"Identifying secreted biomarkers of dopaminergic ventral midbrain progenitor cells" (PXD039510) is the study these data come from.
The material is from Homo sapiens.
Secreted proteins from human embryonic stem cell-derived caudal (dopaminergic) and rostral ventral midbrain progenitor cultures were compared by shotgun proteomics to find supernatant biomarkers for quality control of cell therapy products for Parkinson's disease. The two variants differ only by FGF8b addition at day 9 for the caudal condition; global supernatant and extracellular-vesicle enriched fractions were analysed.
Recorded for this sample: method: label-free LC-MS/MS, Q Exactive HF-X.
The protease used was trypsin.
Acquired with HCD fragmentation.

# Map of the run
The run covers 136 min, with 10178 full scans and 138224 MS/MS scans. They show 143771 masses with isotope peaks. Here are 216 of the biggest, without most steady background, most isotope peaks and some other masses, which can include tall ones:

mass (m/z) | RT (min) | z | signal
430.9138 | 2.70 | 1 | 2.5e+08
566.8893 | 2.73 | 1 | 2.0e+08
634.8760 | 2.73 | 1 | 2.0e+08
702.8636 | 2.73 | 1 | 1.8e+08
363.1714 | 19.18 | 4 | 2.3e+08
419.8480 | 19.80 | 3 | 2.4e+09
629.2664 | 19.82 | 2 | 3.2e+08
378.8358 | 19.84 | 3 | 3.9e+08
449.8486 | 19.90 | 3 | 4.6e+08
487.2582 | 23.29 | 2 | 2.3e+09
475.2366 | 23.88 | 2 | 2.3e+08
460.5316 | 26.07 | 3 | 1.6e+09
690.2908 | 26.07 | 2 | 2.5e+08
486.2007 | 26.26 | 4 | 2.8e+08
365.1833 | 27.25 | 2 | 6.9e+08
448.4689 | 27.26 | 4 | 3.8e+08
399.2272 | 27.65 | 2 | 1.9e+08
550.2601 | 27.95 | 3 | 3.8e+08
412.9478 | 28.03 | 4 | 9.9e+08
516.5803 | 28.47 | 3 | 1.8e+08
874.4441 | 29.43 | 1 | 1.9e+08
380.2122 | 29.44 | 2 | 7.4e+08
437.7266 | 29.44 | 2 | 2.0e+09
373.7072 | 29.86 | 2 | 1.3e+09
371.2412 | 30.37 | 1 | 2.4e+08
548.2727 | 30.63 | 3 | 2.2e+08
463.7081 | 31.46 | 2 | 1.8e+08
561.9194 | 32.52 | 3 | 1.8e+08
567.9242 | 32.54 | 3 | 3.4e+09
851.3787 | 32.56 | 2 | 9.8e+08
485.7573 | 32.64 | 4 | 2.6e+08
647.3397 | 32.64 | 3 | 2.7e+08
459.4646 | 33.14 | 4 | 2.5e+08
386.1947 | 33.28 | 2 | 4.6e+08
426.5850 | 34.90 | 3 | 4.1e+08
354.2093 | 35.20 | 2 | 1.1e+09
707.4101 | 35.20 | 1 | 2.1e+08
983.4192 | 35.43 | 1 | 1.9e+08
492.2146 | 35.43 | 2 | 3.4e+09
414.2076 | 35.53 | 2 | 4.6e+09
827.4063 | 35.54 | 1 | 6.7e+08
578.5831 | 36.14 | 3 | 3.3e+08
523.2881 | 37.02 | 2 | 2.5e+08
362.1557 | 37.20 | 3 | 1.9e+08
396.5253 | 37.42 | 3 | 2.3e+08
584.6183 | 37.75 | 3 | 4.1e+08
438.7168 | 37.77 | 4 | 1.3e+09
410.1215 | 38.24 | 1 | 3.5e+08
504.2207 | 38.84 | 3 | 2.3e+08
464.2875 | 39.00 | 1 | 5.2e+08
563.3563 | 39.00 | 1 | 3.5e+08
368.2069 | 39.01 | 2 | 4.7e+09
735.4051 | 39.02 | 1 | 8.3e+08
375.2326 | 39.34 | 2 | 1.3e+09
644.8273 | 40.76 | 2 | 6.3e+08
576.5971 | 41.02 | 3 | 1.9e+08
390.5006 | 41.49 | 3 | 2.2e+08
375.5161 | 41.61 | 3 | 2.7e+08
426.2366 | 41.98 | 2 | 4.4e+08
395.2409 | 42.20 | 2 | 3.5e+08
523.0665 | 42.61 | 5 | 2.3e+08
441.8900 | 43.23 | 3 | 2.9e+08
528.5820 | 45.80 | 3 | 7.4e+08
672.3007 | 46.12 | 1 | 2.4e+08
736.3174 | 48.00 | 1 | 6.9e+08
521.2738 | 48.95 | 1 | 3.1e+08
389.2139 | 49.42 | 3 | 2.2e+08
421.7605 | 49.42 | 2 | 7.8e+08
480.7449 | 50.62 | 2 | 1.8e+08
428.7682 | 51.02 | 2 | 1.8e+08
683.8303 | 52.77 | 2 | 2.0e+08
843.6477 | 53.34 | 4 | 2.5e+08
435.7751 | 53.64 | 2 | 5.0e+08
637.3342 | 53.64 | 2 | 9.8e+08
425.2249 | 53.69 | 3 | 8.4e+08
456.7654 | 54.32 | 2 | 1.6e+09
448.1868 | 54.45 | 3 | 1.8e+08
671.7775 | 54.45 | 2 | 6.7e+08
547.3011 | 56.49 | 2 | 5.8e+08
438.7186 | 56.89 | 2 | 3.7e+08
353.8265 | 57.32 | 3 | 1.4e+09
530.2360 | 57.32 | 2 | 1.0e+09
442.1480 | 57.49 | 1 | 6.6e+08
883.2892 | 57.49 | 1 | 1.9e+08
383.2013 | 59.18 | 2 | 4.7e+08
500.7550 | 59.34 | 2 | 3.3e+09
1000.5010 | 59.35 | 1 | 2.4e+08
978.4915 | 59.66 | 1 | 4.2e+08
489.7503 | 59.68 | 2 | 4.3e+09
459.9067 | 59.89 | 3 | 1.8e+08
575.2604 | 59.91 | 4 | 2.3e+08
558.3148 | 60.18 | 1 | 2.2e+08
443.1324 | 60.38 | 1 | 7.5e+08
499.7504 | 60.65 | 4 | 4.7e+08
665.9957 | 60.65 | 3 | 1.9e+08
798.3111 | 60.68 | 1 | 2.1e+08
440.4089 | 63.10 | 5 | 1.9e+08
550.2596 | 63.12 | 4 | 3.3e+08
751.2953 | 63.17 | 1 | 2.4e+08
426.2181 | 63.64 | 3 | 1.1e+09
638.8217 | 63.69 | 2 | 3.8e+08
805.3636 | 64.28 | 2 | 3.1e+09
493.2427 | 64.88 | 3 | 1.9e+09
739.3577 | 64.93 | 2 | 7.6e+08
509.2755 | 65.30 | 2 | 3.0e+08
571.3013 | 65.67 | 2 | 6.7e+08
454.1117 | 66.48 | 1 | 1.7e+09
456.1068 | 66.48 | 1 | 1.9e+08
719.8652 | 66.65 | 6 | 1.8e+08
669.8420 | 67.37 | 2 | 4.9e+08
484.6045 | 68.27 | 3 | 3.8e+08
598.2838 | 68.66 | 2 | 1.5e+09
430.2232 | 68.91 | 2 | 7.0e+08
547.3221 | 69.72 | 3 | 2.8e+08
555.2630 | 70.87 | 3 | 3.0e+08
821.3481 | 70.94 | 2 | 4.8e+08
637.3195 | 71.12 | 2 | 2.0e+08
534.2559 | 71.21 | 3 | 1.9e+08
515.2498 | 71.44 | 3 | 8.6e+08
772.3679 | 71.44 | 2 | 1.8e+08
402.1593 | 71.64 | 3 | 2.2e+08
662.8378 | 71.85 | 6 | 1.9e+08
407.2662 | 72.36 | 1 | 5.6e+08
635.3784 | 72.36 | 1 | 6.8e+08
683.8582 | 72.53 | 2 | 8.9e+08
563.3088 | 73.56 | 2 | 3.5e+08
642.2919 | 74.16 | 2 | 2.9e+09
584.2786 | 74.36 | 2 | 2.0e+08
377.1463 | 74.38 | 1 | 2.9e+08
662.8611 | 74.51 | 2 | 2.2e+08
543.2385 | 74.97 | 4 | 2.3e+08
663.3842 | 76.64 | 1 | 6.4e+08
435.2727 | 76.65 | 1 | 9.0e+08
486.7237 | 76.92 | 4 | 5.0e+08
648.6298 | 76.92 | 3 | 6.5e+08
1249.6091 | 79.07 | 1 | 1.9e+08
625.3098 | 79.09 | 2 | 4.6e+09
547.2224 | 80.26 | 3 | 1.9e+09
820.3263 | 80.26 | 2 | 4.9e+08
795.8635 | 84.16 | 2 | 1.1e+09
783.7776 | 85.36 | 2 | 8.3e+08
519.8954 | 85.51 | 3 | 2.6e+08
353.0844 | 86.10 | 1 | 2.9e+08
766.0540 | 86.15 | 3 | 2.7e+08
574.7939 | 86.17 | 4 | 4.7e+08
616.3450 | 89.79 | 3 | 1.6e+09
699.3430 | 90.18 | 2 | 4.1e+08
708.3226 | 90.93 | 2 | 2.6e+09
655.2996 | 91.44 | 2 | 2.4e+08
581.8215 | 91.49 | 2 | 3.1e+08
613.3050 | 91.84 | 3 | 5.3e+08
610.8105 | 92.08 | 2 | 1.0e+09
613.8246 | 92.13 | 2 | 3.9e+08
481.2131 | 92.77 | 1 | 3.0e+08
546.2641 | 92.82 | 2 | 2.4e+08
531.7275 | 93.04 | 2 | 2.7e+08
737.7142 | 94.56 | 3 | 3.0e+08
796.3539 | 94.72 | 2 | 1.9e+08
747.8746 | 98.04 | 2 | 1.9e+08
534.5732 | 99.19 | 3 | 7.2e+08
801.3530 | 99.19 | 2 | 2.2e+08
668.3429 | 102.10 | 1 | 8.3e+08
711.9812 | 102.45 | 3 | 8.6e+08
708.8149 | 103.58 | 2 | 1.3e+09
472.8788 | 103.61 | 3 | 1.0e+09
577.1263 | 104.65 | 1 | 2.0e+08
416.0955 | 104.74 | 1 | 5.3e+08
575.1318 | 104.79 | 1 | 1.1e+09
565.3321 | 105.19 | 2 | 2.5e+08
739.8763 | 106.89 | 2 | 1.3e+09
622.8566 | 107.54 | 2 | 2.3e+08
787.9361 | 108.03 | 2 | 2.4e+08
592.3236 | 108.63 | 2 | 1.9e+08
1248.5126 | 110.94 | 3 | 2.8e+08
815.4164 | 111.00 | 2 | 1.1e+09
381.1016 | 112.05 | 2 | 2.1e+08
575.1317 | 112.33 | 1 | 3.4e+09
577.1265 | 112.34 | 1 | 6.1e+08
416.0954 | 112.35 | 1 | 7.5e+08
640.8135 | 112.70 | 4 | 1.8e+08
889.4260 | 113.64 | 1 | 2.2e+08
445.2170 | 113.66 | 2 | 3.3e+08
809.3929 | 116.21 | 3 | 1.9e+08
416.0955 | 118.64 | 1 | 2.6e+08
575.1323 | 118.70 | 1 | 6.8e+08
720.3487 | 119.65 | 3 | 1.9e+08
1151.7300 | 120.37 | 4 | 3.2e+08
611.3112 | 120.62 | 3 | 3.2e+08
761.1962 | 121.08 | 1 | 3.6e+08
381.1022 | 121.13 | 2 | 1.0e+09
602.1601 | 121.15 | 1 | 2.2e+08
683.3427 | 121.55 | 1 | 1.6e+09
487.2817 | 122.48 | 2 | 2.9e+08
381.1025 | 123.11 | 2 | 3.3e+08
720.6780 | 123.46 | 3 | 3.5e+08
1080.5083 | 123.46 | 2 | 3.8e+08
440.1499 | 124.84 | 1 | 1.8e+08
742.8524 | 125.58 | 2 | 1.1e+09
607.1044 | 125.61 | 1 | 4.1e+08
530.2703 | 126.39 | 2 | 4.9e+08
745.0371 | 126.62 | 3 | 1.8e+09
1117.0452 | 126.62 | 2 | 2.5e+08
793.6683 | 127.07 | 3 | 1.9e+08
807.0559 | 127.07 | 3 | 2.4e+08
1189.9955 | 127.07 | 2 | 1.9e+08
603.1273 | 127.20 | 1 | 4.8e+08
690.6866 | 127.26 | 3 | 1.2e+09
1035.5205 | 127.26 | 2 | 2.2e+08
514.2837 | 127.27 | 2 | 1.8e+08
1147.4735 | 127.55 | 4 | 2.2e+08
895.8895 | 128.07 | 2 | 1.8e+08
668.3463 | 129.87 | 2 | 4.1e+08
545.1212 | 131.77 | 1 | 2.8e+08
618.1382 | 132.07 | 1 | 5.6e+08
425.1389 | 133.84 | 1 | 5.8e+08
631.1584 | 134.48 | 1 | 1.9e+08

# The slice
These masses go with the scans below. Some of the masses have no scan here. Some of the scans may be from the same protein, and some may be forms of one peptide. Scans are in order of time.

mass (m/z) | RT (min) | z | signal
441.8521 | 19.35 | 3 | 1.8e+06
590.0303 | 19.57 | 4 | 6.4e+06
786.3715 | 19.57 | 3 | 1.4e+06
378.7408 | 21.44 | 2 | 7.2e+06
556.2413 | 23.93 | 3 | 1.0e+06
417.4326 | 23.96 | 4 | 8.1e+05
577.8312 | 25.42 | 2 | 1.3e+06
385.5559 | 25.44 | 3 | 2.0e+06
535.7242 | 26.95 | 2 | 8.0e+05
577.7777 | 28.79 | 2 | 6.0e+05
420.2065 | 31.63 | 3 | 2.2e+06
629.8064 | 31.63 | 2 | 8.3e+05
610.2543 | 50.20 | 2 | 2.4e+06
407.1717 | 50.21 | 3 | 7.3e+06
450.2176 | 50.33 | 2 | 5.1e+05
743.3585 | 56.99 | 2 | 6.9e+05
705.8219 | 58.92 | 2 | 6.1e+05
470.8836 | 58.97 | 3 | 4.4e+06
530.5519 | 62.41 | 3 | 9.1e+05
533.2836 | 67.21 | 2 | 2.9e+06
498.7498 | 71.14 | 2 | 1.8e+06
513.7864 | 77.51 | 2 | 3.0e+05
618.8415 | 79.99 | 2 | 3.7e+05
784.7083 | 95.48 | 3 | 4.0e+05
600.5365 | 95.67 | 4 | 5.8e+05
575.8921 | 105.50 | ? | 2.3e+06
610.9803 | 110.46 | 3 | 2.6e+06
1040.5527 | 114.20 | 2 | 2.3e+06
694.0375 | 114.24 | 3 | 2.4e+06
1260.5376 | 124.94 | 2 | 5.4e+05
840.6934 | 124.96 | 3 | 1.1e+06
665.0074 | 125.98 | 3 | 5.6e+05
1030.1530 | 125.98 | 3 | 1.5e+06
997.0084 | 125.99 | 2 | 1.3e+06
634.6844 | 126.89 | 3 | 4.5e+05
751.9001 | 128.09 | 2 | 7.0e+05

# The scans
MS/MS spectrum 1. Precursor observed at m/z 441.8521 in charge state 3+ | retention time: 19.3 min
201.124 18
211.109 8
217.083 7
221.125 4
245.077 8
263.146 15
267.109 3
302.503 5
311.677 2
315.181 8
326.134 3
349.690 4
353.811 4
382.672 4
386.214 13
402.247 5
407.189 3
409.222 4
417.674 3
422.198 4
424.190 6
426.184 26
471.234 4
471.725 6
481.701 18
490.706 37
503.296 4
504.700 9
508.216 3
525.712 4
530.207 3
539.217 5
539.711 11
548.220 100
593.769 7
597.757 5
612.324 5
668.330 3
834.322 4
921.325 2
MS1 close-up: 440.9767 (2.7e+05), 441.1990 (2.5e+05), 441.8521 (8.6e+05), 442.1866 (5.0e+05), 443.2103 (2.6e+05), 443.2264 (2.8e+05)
Ion assignments: 386.214: y3+; 315.181: y5++; 426.184: y6++; 490.706: y7++; 548.220: y8++; 597.757: y9++; 263.146: y4-NH3++; 612.324: y5-NH3+; 834.322: y6-NH3+; 417.674: y6-NH3++; 481.701: y7-H2O++; 539.217: y8-H2O++; 539.711: y8-NH3++; 211.109: b2-H2O+; 326.134: b3-H2O+; 921.325: b7-NH3+; 201.124: a2+; 217.083: internal DE-CO; 245.077: internal DE
Sequence: EVDEC(cys)SRPNR
Certainty: 90%
Also possible: -
From: Bone morphogenetic protein 1 (BMP1, P13497)

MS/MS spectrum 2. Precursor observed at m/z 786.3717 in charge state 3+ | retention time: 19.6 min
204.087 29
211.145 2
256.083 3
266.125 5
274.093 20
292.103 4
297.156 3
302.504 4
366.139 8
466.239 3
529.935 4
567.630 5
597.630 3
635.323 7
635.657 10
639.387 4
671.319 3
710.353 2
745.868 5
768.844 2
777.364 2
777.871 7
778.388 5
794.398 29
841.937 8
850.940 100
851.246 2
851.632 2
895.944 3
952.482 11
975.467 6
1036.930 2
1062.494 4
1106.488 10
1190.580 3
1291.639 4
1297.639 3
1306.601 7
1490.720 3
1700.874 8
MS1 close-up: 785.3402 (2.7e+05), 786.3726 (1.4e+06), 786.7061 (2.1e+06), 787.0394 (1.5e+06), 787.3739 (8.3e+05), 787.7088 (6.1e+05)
Ion assignments: 975.467: y8+; 1062.494: y9+; 1190.580: y10+; 1291.639: y11+; 710.353: y12++; 1490.720: y13+; 745.868: y13++; 794.398: y14++; 529.935: y14+++; 211.145: b2+; 639.387: b6+; 1297.639: b12+; 777.871: b14++; 204.087: oxonium HexNAc; 274.093: oxonium NeuAc-H2O; 292.103: oxonium NeuAc; 366.139: oxonium HexHexNAc; 567.630: Y0+++; 635.323: Y1+++; 850.940: Y0++; 952.482: Y1++; 1700.874: Y0+; 297.156: internal PAQ; 635.657: Y1+++ 13C
Sequence: IPAQTKSPEETDKEK + O-linked sugar of composition HexNAc1Hex1NeuAc1 (+656.228 Da) (site open)
Certainty: 90%
Also possible: -
From: Syndecan-2 (SDC2, P34741)

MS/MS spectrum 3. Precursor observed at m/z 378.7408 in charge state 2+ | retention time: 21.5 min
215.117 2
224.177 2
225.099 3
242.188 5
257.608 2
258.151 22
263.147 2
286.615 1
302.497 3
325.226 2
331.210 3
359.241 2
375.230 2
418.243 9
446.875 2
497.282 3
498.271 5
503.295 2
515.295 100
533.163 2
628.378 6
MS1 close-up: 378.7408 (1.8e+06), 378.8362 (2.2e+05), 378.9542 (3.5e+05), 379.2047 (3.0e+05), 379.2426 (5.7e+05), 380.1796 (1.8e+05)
Ion assignments: 331.210: y3+; 418.243: y4+; 515.295: y5+; 258.151: y5++; 628.378: y6+; 242.188: b2+; 215.117: y2-NH3+; 497.282: y5-H2O+; 498.271: y5-NH3+; 224.177: b2-H2O+
Sequence: KIPSVGR
Certainty: 99%
Also possible: -
From: Peroxidasin homolog (PXDN, Q92626)

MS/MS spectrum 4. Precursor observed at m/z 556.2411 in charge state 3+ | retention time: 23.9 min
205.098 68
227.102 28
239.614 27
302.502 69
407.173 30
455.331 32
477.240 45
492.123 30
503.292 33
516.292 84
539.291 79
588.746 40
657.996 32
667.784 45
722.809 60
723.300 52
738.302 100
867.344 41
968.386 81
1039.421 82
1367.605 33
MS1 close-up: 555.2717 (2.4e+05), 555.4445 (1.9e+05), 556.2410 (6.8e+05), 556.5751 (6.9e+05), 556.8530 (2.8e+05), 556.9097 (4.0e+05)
Ion assignments: 516.292: y5+; 738.302: y6+; 867.344: y7+; 968.386: y8+; 1039.421: y9+; 588.746: y10++; 667.784: y12++; 205.098: b2+; 722.809: y13-H2O++; 723.300: y13-NH3++
Sequence: GFQASHATEC(cys)GGQVR
Certainty: 90%
Also possible: -
From: Bone morphogenetic protein 1 (BMP1, P13497)

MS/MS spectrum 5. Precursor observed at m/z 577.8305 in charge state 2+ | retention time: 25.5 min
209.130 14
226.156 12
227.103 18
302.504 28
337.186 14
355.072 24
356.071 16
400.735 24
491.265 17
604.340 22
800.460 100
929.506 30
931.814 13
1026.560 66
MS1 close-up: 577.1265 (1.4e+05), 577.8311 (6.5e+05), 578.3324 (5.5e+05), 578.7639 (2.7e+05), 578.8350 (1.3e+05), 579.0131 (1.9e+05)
Ion assignments: 491.265: y5+; 604.340: y6+; 800.460: y8+; 400.735: y8++; 929.506: y9+; 1026.560: y10+; 226.156: b2+; 209.130: b2-NH3+; 337.186: b3-H2O+; 227.103: internal PE
Sequence: KPEPVLATGSR
Certainty: 99%
Also possible: -
From: Bone morphogenetic protein 1 (BMP1, P13497)

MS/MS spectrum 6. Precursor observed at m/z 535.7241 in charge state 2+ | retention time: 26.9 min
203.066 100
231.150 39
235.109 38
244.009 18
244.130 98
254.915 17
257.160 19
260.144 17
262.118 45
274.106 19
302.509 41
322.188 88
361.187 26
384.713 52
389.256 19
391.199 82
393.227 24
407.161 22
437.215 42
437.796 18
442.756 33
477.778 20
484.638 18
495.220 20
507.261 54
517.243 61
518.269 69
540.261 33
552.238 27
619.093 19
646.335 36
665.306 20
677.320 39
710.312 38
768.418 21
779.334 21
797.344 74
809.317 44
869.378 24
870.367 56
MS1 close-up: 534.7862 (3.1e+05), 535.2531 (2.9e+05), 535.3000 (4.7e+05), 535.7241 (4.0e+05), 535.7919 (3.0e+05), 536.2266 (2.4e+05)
Ion assignments: 322.188: y2+; 437.215: y3+; 552.238: y4+; 710.312: y6+; 797.344: y7+; 203.066: b2+; 274.106: b3+; 779.334: y7-H2O+
Sequence: SDASGTN(deam)DFR
Certainty: 99%
Also possible: -
From: Peroxidasin homolog (PXDN, Q92626)

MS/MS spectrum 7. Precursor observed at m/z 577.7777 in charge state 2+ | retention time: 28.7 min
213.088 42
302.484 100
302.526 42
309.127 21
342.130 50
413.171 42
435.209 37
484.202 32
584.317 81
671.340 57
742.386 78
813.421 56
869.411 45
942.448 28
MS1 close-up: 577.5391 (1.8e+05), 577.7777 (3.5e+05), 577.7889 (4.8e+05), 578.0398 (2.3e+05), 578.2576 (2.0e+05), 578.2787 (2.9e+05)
Ion assignments: 584.317: y6+; 671.340: y7+; 742.386: y8+; 813.421: y9+; 213.088: b2+; 342.130: b3+; 413.171: b4+; 484.202: b5+
Sequence: DPEAASPGAPSR
Certainty: 90%
Also possible: -
From: Synaptotagmin-7 (SYT7, O43581)

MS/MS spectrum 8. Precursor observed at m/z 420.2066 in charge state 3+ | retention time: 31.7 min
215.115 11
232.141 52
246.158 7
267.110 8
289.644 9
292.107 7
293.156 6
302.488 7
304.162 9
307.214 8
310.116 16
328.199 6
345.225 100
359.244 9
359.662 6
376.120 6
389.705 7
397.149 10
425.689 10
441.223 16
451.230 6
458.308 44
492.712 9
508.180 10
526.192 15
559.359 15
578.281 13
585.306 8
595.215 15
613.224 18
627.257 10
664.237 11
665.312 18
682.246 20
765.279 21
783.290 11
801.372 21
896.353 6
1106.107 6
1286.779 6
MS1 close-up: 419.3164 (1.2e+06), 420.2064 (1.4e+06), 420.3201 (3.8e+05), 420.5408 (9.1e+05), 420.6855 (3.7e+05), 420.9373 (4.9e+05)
Ion assignments: 232.141: y2+; 345.225: y3+; 458.308: y4+; 559.359: y5+; 310.116: b3+; 397.149: b4+; 526.192: b5+; 613.224: b6+; 215.115: y2-NH3+; 328.199: y3-NH3+; 292.107: b3-H2O+; 508.180: b5-H2O+; 595.215: b6-H2O+; 682.246: b7-H2O+; 783.290: b8-H2O+
Sequence: DGHSESSTLIGR
Certainty: 99%
Also possible: -
From: Bone morphogenetic protein 1 (BMP1, P13497)

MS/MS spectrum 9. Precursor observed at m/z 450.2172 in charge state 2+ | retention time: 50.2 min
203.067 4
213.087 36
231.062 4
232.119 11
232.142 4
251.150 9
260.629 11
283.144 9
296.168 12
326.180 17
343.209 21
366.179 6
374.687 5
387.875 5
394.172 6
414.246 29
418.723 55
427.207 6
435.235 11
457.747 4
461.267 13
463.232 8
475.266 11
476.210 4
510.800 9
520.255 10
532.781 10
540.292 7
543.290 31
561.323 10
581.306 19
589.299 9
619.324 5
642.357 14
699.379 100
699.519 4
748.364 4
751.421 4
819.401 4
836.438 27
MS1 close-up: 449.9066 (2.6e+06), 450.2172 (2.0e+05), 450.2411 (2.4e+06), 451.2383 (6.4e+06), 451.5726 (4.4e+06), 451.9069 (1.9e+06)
Ion assignments: 232.142: y2+; 476.210: y4+; 589.299: y5+; 283.144: a2+
Sequence: YFIEDGR
Certainty: 65%
Also possible: -
From: Neural cell adhesion molecule L1 (L1CAM, P32004), if the peptide is right

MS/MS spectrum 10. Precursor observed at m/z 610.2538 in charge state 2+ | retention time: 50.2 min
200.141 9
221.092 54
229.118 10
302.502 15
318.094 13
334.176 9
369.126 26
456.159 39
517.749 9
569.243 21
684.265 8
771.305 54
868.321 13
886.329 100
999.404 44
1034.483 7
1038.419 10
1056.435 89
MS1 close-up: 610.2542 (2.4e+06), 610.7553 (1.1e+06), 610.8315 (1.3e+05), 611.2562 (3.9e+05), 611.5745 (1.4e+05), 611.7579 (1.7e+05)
Ion assignments: 369.126: y2+; 456.159: y3+; 569.243: y4+; 684.265: y5+; 771.305: y6+; 886.329: y7+; 999.404: y8+; 1056.435: y9+; 221.092: b2+; 334.176: b3+; 868.321: y7-H2O+; 1038.419: y9-H2O+; 229.118: internal LD; 318.094: internal DSD
Sequence: YGLDSDLSC(cys)K
Certainty: 90%
Also possible: -
From: Pigment epithelium-derived factor (SERPINF1, P36955)

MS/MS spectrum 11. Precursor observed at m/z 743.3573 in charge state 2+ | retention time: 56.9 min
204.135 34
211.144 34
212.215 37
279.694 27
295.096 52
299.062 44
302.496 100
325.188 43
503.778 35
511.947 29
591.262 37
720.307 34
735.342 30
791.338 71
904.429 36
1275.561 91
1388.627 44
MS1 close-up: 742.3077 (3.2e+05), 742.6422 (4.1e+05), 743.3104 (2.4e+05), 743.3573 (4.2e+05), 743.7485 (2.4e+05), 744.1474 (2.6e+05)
Ion assignments: 591.262: y5+; 720.307: y6+; 791.338: y7+; 904.429: y8+; 1275.561: y11+; 1388.627: y12+; 211.144: b2+; 325.188: b3+
Sequence: PLNEQIAEAEEDK
Certainty: 99%
Also possible: -
From: Secretogranin-3 (SCG3, Q8WXD2)

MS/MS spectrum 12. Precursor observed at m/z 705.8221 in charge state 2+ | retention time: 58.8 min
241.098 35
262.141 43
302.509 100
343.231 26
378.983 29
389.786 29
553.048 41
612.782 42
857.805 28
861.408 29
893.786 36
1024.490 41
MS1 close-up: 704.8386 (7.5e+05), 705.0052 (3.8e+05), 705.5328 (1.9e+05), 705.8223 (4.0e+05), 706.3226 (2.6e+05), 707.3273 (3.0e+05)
Ion assignments: 262.141: y2+; 861.408: y7+; 1024.490: y8+; 612.782: y10++
Sequence: WAEYHADIYDK
Certainty: 90%
Also possible: -
From: 14 kDa phosphohistidine phosphatase (PHPT1, Q9NRX4)

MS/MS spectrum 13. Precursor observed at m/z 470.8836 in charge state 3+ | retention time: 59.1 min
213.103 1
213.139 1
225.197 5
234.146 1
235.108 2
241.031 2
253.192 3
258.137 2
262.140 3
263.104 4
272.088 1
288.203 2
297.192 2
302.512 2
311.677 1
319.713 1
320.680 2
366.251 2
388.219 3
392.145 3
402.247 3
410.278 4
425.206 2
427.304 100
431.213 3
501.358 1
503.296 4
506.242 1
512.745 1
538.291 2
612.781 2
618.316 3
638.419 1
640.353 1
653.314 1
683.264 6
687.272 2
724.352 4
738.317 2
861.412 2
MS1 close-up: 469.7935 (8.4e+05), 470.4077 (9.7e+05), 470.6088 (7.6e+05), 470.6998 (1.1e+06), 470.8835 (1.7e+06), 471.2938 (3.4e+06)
The same neutral mass as scan 12, at another charge and at about the same time. The peaks in common include that scan's y2+, y7+ and y10++.
Ion assignments: 262.140: y2+; 425.206: y3+; 213.103: y3++; 538.291: y4+; 653.314: y5+; 724.352: y6+; 861.412: y7+; 431.213: y7++; 512.745: y8++; 612.781: y10++
Sequence: WAEYHADIYDK
Certainty: 90%
Also possible: -
From: 14 kDa phosphohistidine phosphatase (PHPT1, Q9NRX4)

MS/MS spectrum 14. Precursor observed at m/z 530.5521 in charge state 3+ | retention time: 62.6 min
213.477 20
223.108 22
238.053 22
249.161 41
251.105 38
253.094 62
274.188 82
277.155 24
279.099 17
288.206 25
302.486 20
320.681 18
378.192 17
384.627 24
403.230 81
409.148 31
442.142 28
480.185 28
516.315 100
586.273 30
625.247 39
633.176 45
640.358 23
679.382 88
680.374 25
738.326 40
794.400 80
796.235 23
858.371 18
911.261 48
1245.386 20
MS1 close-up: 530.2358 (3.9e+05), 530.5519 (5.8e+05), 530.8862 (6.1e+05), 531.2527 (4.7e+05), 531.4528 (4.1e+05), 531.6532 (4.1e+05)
Ion assignments: 274.188: y2+; 403.230: y3+; 516.315: y4+; 679.382: y5+; 794.400: y6+; 253.094: b2+; 633.176: b5+; 796.235: b6+; 911.261: b7+; 249.161: internal YL-CO; 251.105: internal YD-CO; 277.155: internal YL; 279.099: internal YD
Sequence: HDSC(cys)AYDYLEVR
Certainty: 85%
Also possible: -
From: Bone morphogenetic protein 1 (BMP1, P13497) (or a close relative)

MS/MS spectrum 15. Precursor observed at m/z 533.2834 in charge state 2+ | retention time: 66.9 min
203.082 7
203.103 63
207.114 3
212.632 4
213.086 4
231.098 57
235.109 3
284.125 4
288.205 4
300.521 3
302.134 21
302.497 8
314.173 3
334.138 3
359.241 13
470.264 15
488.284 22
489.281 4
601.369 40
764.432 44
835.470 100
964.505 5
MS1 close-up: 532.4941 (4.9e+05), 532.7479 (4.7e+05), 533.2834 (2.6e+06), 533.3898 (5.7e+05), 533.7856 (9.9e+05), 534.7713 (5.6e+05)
Ion assignments: 288.205: y2+; 359.241: y3+; 488.284: y4+; 601.369: y5+; 764.432: y6+; 835.470: y7+; 964.505: y8+; 231.098: b2+; 302.134: b3+; 213.086: b2-H2O+; 284.125: b3-H2O+; 203.103: a2+; 207.114: internal AY-CO; 235.109: internal AY; 314.173: internal LEA
Sequence: TEAYLEAIR
Certainty: 99%
Also possible: -
From: Secretogranin-3 (SCG3, Q8WXD2)

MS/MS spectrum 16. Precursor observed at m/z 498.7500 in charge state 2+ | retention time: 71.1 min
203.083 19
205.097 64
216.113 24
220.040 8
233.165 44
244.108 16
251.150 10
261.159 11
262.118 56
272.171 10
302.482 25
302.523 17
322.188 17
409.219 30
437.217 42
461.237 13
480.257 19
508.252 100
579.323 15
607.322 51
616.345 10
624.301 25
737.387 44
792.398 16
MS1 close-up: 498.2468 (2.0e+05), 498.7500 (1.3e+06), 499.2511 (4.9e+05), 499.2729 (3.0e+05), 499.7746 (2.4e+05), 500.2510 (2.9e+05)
Ion assignments: 205.097: y1+; 262.118: y2+; 437.217: b4+; 508.252: b5+; 607.322: b6+; 792.398: b8+; 244.108: y2-H2O+; 409.219: a4+; 480.257: a5+; 579.323: a6+; 251.150: internal LH; 322.188: internal LHA
Sequence: ADLHAVQGW
Certainty: 99%
Also possible: -
From: Pentraxin-related protein PTX3 (PTX3, P26022)

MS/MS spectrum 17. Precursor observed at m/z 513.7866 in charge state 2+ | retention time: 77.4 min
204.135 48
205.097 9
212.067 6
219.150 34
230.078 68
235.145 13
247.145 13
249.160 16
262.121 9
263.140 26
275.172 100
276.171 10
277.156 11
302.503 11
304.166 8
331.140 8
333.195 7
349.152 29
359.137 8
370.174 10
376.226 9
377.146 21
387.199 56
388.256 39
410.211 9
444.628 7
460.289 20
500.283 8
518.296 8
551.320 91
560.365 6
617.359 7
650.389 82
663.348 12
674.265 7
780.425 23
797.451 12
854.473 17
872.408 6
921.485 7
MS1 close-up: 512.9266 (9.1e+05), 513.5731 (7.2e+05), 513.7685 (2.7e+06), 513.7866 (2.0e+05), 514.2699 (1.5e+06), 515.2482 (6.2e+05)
Ion assignments: 276.171: y2+; 518.296: y4+; 617.359: y5+; 780.425: y6+; 247.145: b2+; 410.211: b3+; 387.199: y3-H2O+; 500.283: y4-H2O+; 219.150: a2+
Sequence: VFYVIETR
Certainty: 98%
Also possible: -
From: Sonic hedgehog protein (SHH, Q15465)

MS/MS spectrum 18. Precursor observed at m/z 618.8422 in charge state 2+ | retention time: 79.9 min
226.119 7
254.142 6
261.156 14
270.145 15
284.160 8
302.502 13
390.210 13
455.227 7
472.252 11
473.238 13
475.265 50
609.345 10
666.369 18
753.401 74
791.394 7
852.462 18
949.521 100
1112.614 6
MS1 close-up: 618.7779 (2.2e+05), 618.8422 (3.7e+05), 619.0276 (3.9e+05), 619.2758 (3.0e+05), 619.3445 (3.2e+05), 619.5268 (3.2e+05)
Ion assignments: 609.345: y5+; 666.369: y6+; 753.401: y7+; 852.462: y8+; 949.521: y9+; 475.265: y9++; 270.145: b3-H2O+; 284.160: internal PVS
Sequence: STVPVSGPSHLR
Certainty: 90%
Also possible: -
From: Putative hydrolase DDAH2 (DDAH2, O95865)

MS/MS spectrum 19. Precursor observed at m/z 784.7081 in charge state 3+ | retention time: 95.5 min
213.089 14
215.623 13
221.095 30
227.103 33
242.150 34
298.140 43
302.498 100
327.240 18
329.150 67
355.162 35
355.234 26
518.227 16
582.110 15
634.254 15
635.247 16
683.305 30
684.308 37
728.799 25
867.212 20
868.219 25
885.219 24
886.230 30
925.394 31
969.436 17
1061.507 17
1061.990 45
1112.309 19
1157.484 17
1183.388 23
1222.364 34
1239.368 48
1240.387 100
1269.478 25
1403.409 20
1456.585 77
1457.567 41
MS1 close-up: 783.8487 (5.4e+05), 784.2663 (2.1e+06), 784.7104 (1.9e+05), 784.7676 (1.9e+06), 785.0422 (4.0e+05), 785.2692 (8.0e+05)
Ion assignments: 925.394: y7+; 1157.484: y9+; 1456.585: y12+; 728.799: y12++; 242.150: b3+; 355.234: b4+; 327.240: a4+
Sequence: GALILSNVQPSDTMVTQC(cys)EAR
Certainty: 35%
Also possible: -
From: Neural cell adhesion molecule L1 (L1CAM, P32004), if the peptide is right

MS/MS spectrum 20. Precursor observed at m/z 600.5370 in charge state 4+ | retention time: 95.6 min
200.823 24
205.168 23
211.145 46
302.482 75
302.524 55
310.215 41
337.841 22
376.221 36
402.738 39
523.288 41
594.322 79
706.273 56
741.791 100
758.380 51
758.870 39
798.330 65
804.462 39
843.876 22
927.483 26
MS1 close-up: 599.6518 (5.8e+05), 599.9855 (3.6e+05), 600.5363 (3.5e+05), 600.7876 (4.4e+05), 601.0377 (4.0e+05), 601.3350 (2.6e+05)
Ion assignments: 376.221: y3+; 523.288: y4+; 594.322: y5+; 804.462: y7+; 402.738: y7++; 706.273: b12++; 741.791: b13++; 798.330: b14++; 211.145: internal LP
Sequence: KGDTFSC(cys)MVGHEALPLAFTQK
Certainty: 35%
Also possible: -
From: Immunoglobulin heavy constant alpha 1 (IGHA1, P01876), if the peptide is right

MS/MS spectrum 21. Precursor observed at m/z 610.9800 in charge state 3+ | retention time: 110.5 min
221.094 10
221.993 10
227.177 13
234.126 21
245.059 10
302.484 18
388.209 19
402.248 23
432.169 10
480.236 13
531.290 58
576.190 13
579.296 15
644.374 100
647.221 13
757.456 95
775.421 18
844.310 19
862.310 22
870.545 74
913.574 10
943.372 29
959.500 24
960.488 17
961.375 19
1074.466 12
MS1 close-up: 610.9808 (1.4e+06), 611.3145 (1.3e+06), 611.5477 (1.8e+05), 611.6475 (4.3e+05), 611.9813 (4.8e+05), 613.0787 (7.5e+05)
Ion assignments: 402.248: y3+; 531.290: y4+; 644.374: y5+; 757.456: y6+; 870.545: y7+; 576.190: b5+; 647.221: b6+; 862.310: b9+; 961.375: b10+; 1074.466: b11+; 844.310: b9-H2O+; 943.372: b10-H2O+; 227.177: internal IL
Sequence: AC(cys)ANPAAGSVILLENLR
Certainty: 80%
Also possible: -
From: Phosphoglycerate kinase 1 (PGK1, P00558), if the peptide is right

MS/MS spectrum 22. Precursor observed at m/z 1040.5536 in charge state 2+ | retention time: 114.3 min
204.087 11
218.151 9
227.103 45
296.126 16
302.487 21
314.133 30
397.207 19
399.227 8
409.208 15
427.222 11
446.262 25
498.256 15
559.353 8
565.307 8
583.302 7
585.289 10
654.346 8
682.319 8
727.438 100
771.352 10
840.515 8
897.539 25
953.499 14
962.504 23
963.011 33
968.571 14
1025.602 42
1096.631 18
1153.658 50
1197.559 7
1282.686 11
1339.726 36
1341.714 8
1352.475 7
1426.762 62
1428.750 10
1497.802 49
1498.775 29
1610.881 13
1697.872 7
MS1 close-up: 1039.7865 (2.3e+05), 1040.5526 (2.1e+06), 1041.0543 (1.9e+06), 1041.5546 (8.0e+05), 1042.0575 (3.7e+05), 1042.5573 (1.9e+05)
Ion assignments: 218.151: y2+; 446.262: y4+; 559.353: y5+; 727.438: y7+; 840.515: y8+; 897.539: y9+; 968.571: y10+; 1025.602: y11+; 1096.631: y12+; 1153.658: y13+; 1282.686: y14+; 1339.726: y15+; 1426.762: y16+; 1497.802: y17+; 1610.881: y18+; 962.504: y21++; 583.302: b6+; 654.346: b7+; 953.499: y21-H2O++; 565.307: b6-H2O+; 227.103: internal PE; 296.126: internal PES-H2O; 314.133: internal PES; 397.207: internal PALD; 427.222: internal PESL; 498.256: internal PESLA; 585.289: internal PESLAS; 963.011: y21++ 13C
Sequence: GVPESLASGEGAGAGLPALDLAK
Certainty: 99%
Also possible: -
From: Putative hydrolase DDAH2 (DDAH2, O95865)

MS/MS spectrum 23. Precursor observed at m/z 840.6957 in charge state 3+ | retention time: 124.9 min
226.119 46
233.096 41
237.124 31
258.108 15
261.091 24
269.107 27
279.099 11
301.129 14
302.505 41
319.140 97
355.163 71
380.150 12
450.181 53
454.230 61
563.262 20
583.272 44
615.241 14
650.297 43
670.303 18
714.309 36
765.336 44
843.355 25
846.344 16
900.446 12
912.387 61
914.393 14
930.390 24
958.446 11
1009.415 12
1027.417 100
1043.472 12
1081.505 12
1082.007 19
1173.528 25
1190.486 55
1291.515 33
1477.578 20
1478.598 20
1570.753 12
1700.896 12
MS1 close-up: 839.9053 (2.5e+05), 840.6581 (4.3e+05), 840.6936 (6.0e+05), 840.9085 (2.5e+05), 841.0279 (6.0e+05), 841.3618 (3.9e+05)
Ion assignments: 319.140: y2+; 450.181: y3+; 563.262: y4+; 650.297: y5+; 765.336: y6+; 912.387: y7+; 1027.417: y8+; 1190.486: y9+; 1291.515: y10+; 1477.578: y12+; 261.091: b2+; 615.241: b5+; 714.309: b6+; 843.355: b7+; 930.390: b8+; 1043.472: b9+; 301.129: y2-H2O+; 1009.415: y8-H2O+; 233.096: a2+; 226.119: internal PQ; 258.108: internal QE; 269.107: internal MH; 279.099: internal YD; 355.163: internal EPQ; 454.230: internal PQEV; 583.272: internal PQEVE; 670.303: internal PQEVES
Sequence: MEPQEVESLGETYDFDSIMHY
Certainty: 99%
Also possible: -
From: Bone morphogenetic protein 1 (BMP1, P13497)

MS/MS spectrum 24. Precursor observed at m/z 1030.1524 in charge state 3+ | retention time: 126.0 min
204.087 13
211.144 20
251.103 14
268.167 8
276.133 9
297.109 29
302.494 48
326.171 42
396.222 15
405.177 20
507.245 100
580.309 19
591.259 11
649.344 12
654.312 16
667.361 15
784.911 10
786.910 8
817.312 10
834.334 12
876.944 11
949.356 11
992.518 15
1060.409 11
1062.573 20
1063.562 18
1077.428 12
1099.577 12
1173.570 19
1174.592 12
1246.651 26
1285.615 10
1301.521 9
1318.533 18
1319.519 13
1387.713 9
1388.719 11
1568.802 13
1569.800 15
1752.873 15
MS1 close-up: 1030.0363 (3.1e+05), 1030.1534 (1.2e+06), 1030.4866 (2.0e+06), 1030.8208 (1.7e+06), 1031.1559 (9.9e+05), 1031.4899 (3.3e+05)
Ion assignments: 297.109: y2+; 507.245: y4+; 654.312: y5+; 1568.802: y14+; 784.911: y14++; 1752.873: y16+; 876.944: y16++; 276.133: b3+; 405.177: b4+; 591.259: b5+; 834.334: b7+; 949.356: b8+; 1077.428: b10+; 817.312: b7-NH3+; 1060.409: b10-NH3+; 1318.533: b13-H2O+; 1319.519: b13-NH3+; 211.144: internal PL; 268.167: internal PGL; 326.171: internal PLD; 396.222: internal PGLQ; 580.309: internal PSPGLQ; 1569.800: y14+ 13C
Sequence: AGFEWNEDGAGTTPSPGLQPAHLTFPLDY
Certainty: 90%
Also possible: -
From: Pigment epithelium-derived factor (SERPINF1, P36955)

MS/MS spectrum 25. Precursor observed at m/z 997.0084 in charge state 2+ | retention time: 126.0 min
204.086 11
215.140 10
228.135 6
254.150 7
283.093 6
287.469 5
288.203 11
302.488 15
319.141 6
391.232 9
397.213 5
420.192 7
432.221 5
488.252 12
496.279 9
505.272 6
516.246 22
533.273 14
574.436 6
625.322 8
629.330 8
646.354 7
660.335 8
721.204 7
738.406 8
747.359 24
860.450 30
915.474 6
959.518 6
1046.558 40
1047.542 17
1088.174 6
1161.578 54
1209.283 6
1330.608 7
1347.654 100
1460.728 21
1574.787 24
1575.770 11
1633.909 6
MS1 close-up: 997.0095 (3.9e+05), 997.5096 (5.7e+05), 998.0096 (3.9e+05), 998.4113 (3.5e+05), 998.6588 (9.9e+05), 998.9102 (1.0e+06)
Ion assignments: 288.203: y2+; 660.335: y5+; 747.359: y6+; 860.450: y7+; 959.518: y8+; 1046.558: y9+; 1161.578: y10+; 1347.654: y11+; 1460.728: y12+; 1574.787: y13+; 215.140: b2+; 533.273: b5+; 646.354: b6+; 254.150: b3-H2O+; 516.246: b5-NH3+; 629.330: b6-NH3+; 228.135: internal NI; 319.141: internal GFN; 420.192: internal TGFN
Sequence: LTGFNIWDSVLSNEEIR
Certainty: 99%
Also possible: -
From: Pentraxin-related protein PTX3 (PTX3, P26022)

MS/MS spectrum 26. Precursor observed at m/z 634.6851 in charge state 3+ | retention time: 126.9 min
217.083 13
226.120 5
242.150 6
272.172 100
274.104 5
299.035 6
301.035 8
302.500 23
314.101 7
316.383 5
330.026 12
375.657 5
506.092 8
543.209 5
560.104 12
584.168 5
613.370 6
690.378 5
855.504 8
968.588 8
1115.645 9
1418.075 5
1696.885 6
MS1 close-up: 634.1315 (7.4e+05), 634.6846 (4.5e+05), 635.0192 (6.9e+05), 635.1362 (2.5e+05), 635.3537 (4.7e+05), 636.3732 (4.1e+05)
Ion assignments: 272.172: y2+; 613.370: y5+; 855.504: y7+; 968.588: y8+; 1115.645: y9+; 217.083: b2+; 314.101: b3-H2O+; 543.209: b6-H2O+; 242.150: internal GAL; 274.104: internal DTG
Sequence: DTDTGALLFIGK(cam)ILDPR
Certainty: 40%
Also possible: -
From: Pigment epithelium-derived factor (SERPINF1, P36955), if the peptide is right

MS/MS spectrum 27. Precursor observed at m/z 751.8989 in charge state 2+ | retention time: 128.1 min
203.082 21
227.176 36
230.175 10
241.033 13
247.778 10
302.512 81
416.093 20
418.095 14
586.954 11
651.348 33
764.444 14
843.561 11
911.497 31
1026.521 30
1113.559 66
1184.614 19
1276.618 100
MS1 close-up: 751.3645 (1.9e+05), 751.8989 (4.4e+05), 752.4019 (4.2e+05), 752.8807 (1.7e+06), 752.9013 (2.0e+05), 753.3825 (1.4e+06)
Ion assignments: 651.348: y5+; 764.444: y6+; 911.497: y7+; 1026.521: y8+; 1113.559: y9+; 1276.618: y10+; 227.176: b2+
Sequence: LLYSDFLTFLDR
Certainty: 99%
Also possible: -
From: Sonic hedgehog protein (SHH, Q15465)

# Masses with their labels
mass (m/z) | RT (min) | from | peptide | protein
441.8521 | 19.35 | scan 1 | EVDEC(cys)SRPNR | BMP1
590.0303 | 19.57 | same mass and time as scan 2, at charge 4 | IPAQTKSPEETDKEK and O-linked sugar of composition HexNAc1Hex1NeuAc1 (+656.228 Da), position not fixed by the fragments | SDC2
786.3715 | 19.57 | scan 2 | IPAQTKSPEETDKEK with O-linked sugar of composition HexNAc1Hex1NeuAc1 (+656.228 Da) (unlocalised) | SDC2
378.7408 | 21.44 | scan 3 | KIPSVGR | PXDN
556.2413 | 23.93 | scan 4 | GFQASHATEC(cys)GGQVR | BMP1
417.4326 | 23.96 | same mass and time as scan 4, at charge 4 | GFQASHATEC(cys)GGQVR | BMP1
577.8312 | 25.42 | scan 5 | KPEPVLATGSR | BMP1
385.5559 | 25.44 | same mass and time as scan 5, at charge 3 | KPEPVLATGSR | BMP1
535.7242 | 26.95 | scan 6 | SDASGTN(deam)DFR | PXDN
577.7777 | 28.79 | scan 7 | DPEAASPGAPSR | SYT7
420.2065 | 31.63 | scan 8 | DGHSESSTLIGR | BMP1
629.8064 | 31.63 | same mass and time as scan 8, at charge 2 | DGHSESSTLIGR | BMP1
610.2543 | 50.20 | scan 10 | YGLDSDLSC(cys)K | SERPINF1
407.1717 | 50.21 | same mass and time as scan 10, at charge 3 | YGLDSDLSC(cys)K | SERPINF1
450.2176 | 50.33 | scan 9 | YFIEDGR (uncertain) | L1CAM, if the peptide is right
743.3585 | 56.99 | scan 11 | PLNEQIAEAEEDK | SCG3
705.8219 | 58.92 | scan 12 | WAEYHADIYDK | PHPT1
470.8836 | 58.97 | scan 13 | WAEYHADIYDK | PHPT1
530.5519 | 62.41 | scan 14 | HDSC(cys)AYDYLEVR | BMP1 (or a close relative)
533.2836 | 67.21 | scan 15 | TEAYLEAIR | SCG3
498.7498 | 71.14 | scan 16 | ADLHAVQGW | PTX3
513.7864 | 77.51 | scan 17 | VFYVIETR | SHH
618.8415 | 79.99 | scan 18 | STVPVSGPSHLR | DDAH2
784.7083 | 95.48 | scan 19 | GALILSNVQPSDTMVTQC(cys)EAR (only a guess) | L1CAM, if the peptide is right
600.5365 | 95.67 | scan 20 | KGDTFSC(cys)MVGHEALPLAFTQK (only a guess) | IGHA1, if the peptide is right
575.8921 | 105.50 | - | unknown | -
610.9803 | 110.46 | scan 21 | AC(cys)ANPAAGSVILLENLR (uncertain) | PGK1, if the peptide is right
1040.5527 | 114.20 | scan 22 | GVPESLASGEGAGAGLPALDLAK | DDAH2
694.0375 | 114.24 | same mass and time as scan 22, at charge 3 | GVPESLASGEGAGAGLPALDLAK | DDAH2
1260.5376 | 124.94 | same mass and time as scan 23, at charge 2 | MEPQEVESLGETYDFDSIMHY | BMP1
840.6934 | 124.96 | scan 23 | MEPQEVESLGETYDFDSIMHY | BMP1
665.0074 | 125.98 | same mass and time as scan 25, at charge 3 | LTGFNIWDSVLSNEEIR | PTX3
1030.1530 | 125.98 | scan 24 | AGFEWNEDGAGTTPSPGLQPAHLTFPLDY | SERPINF1
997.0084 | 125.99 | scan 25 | LTGFNIWDSVLSNEEIR | PTX3
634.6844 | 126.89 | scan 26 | DTDTGALLFIGK(cam)ILDPR (only a guess) | SERPINF1, if the peptide is right
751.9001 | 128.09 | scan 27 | LLYSDFLTFLDR | SHH

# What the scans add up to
- Scans 1, 4, 5, 8, 14 and 23: 6 peptides of Bone morphogenetic protein 1 (BMP1, P13497). These scans cover residues 252-272, 485-508, 547-556, 826-836 and 851-865 of its 986 residues. 1 of the peptides could also come from a close relative.
- Scans 3 and 6: 2 peptides of Peroxidasin homolog (PXDN, Q92626). These scans cover residues 1355-1361 and 1377-1386 of its 1479 residues.
- Scans 10 and 24: 2 peptides of Pigment epithelium-derived factor (SERPINF1, P36955). These scans cover residues 253-262 and 360-388 of its 418 residues. Scan 26 may belong here too.
- Scans 11 and 15: 2 peptides of Secretogranin-3 (SCG3, Q8WXD2). These scans cover residues 41-53 and 405-413 of its 468 residues.
- Scans 16 and 25: 2 peptides of Pentraxin-related protein PTX3 (PTX3, P26022). These scans cover residues 161-169 and 333-349 of its 381 residues.
- Scans 17 and 27: 2 peptides of Sonic hedgehog protein (SHH, Q15465). These scans cover residues 233-244 and 251-258 of its 462 residues.
- Scans 18 and 22: 2 peptides of Putative hydrolase DDAH2 (DDAH2, O95865). These scans cover residues 18-40 and 162-173 of its 285 residues.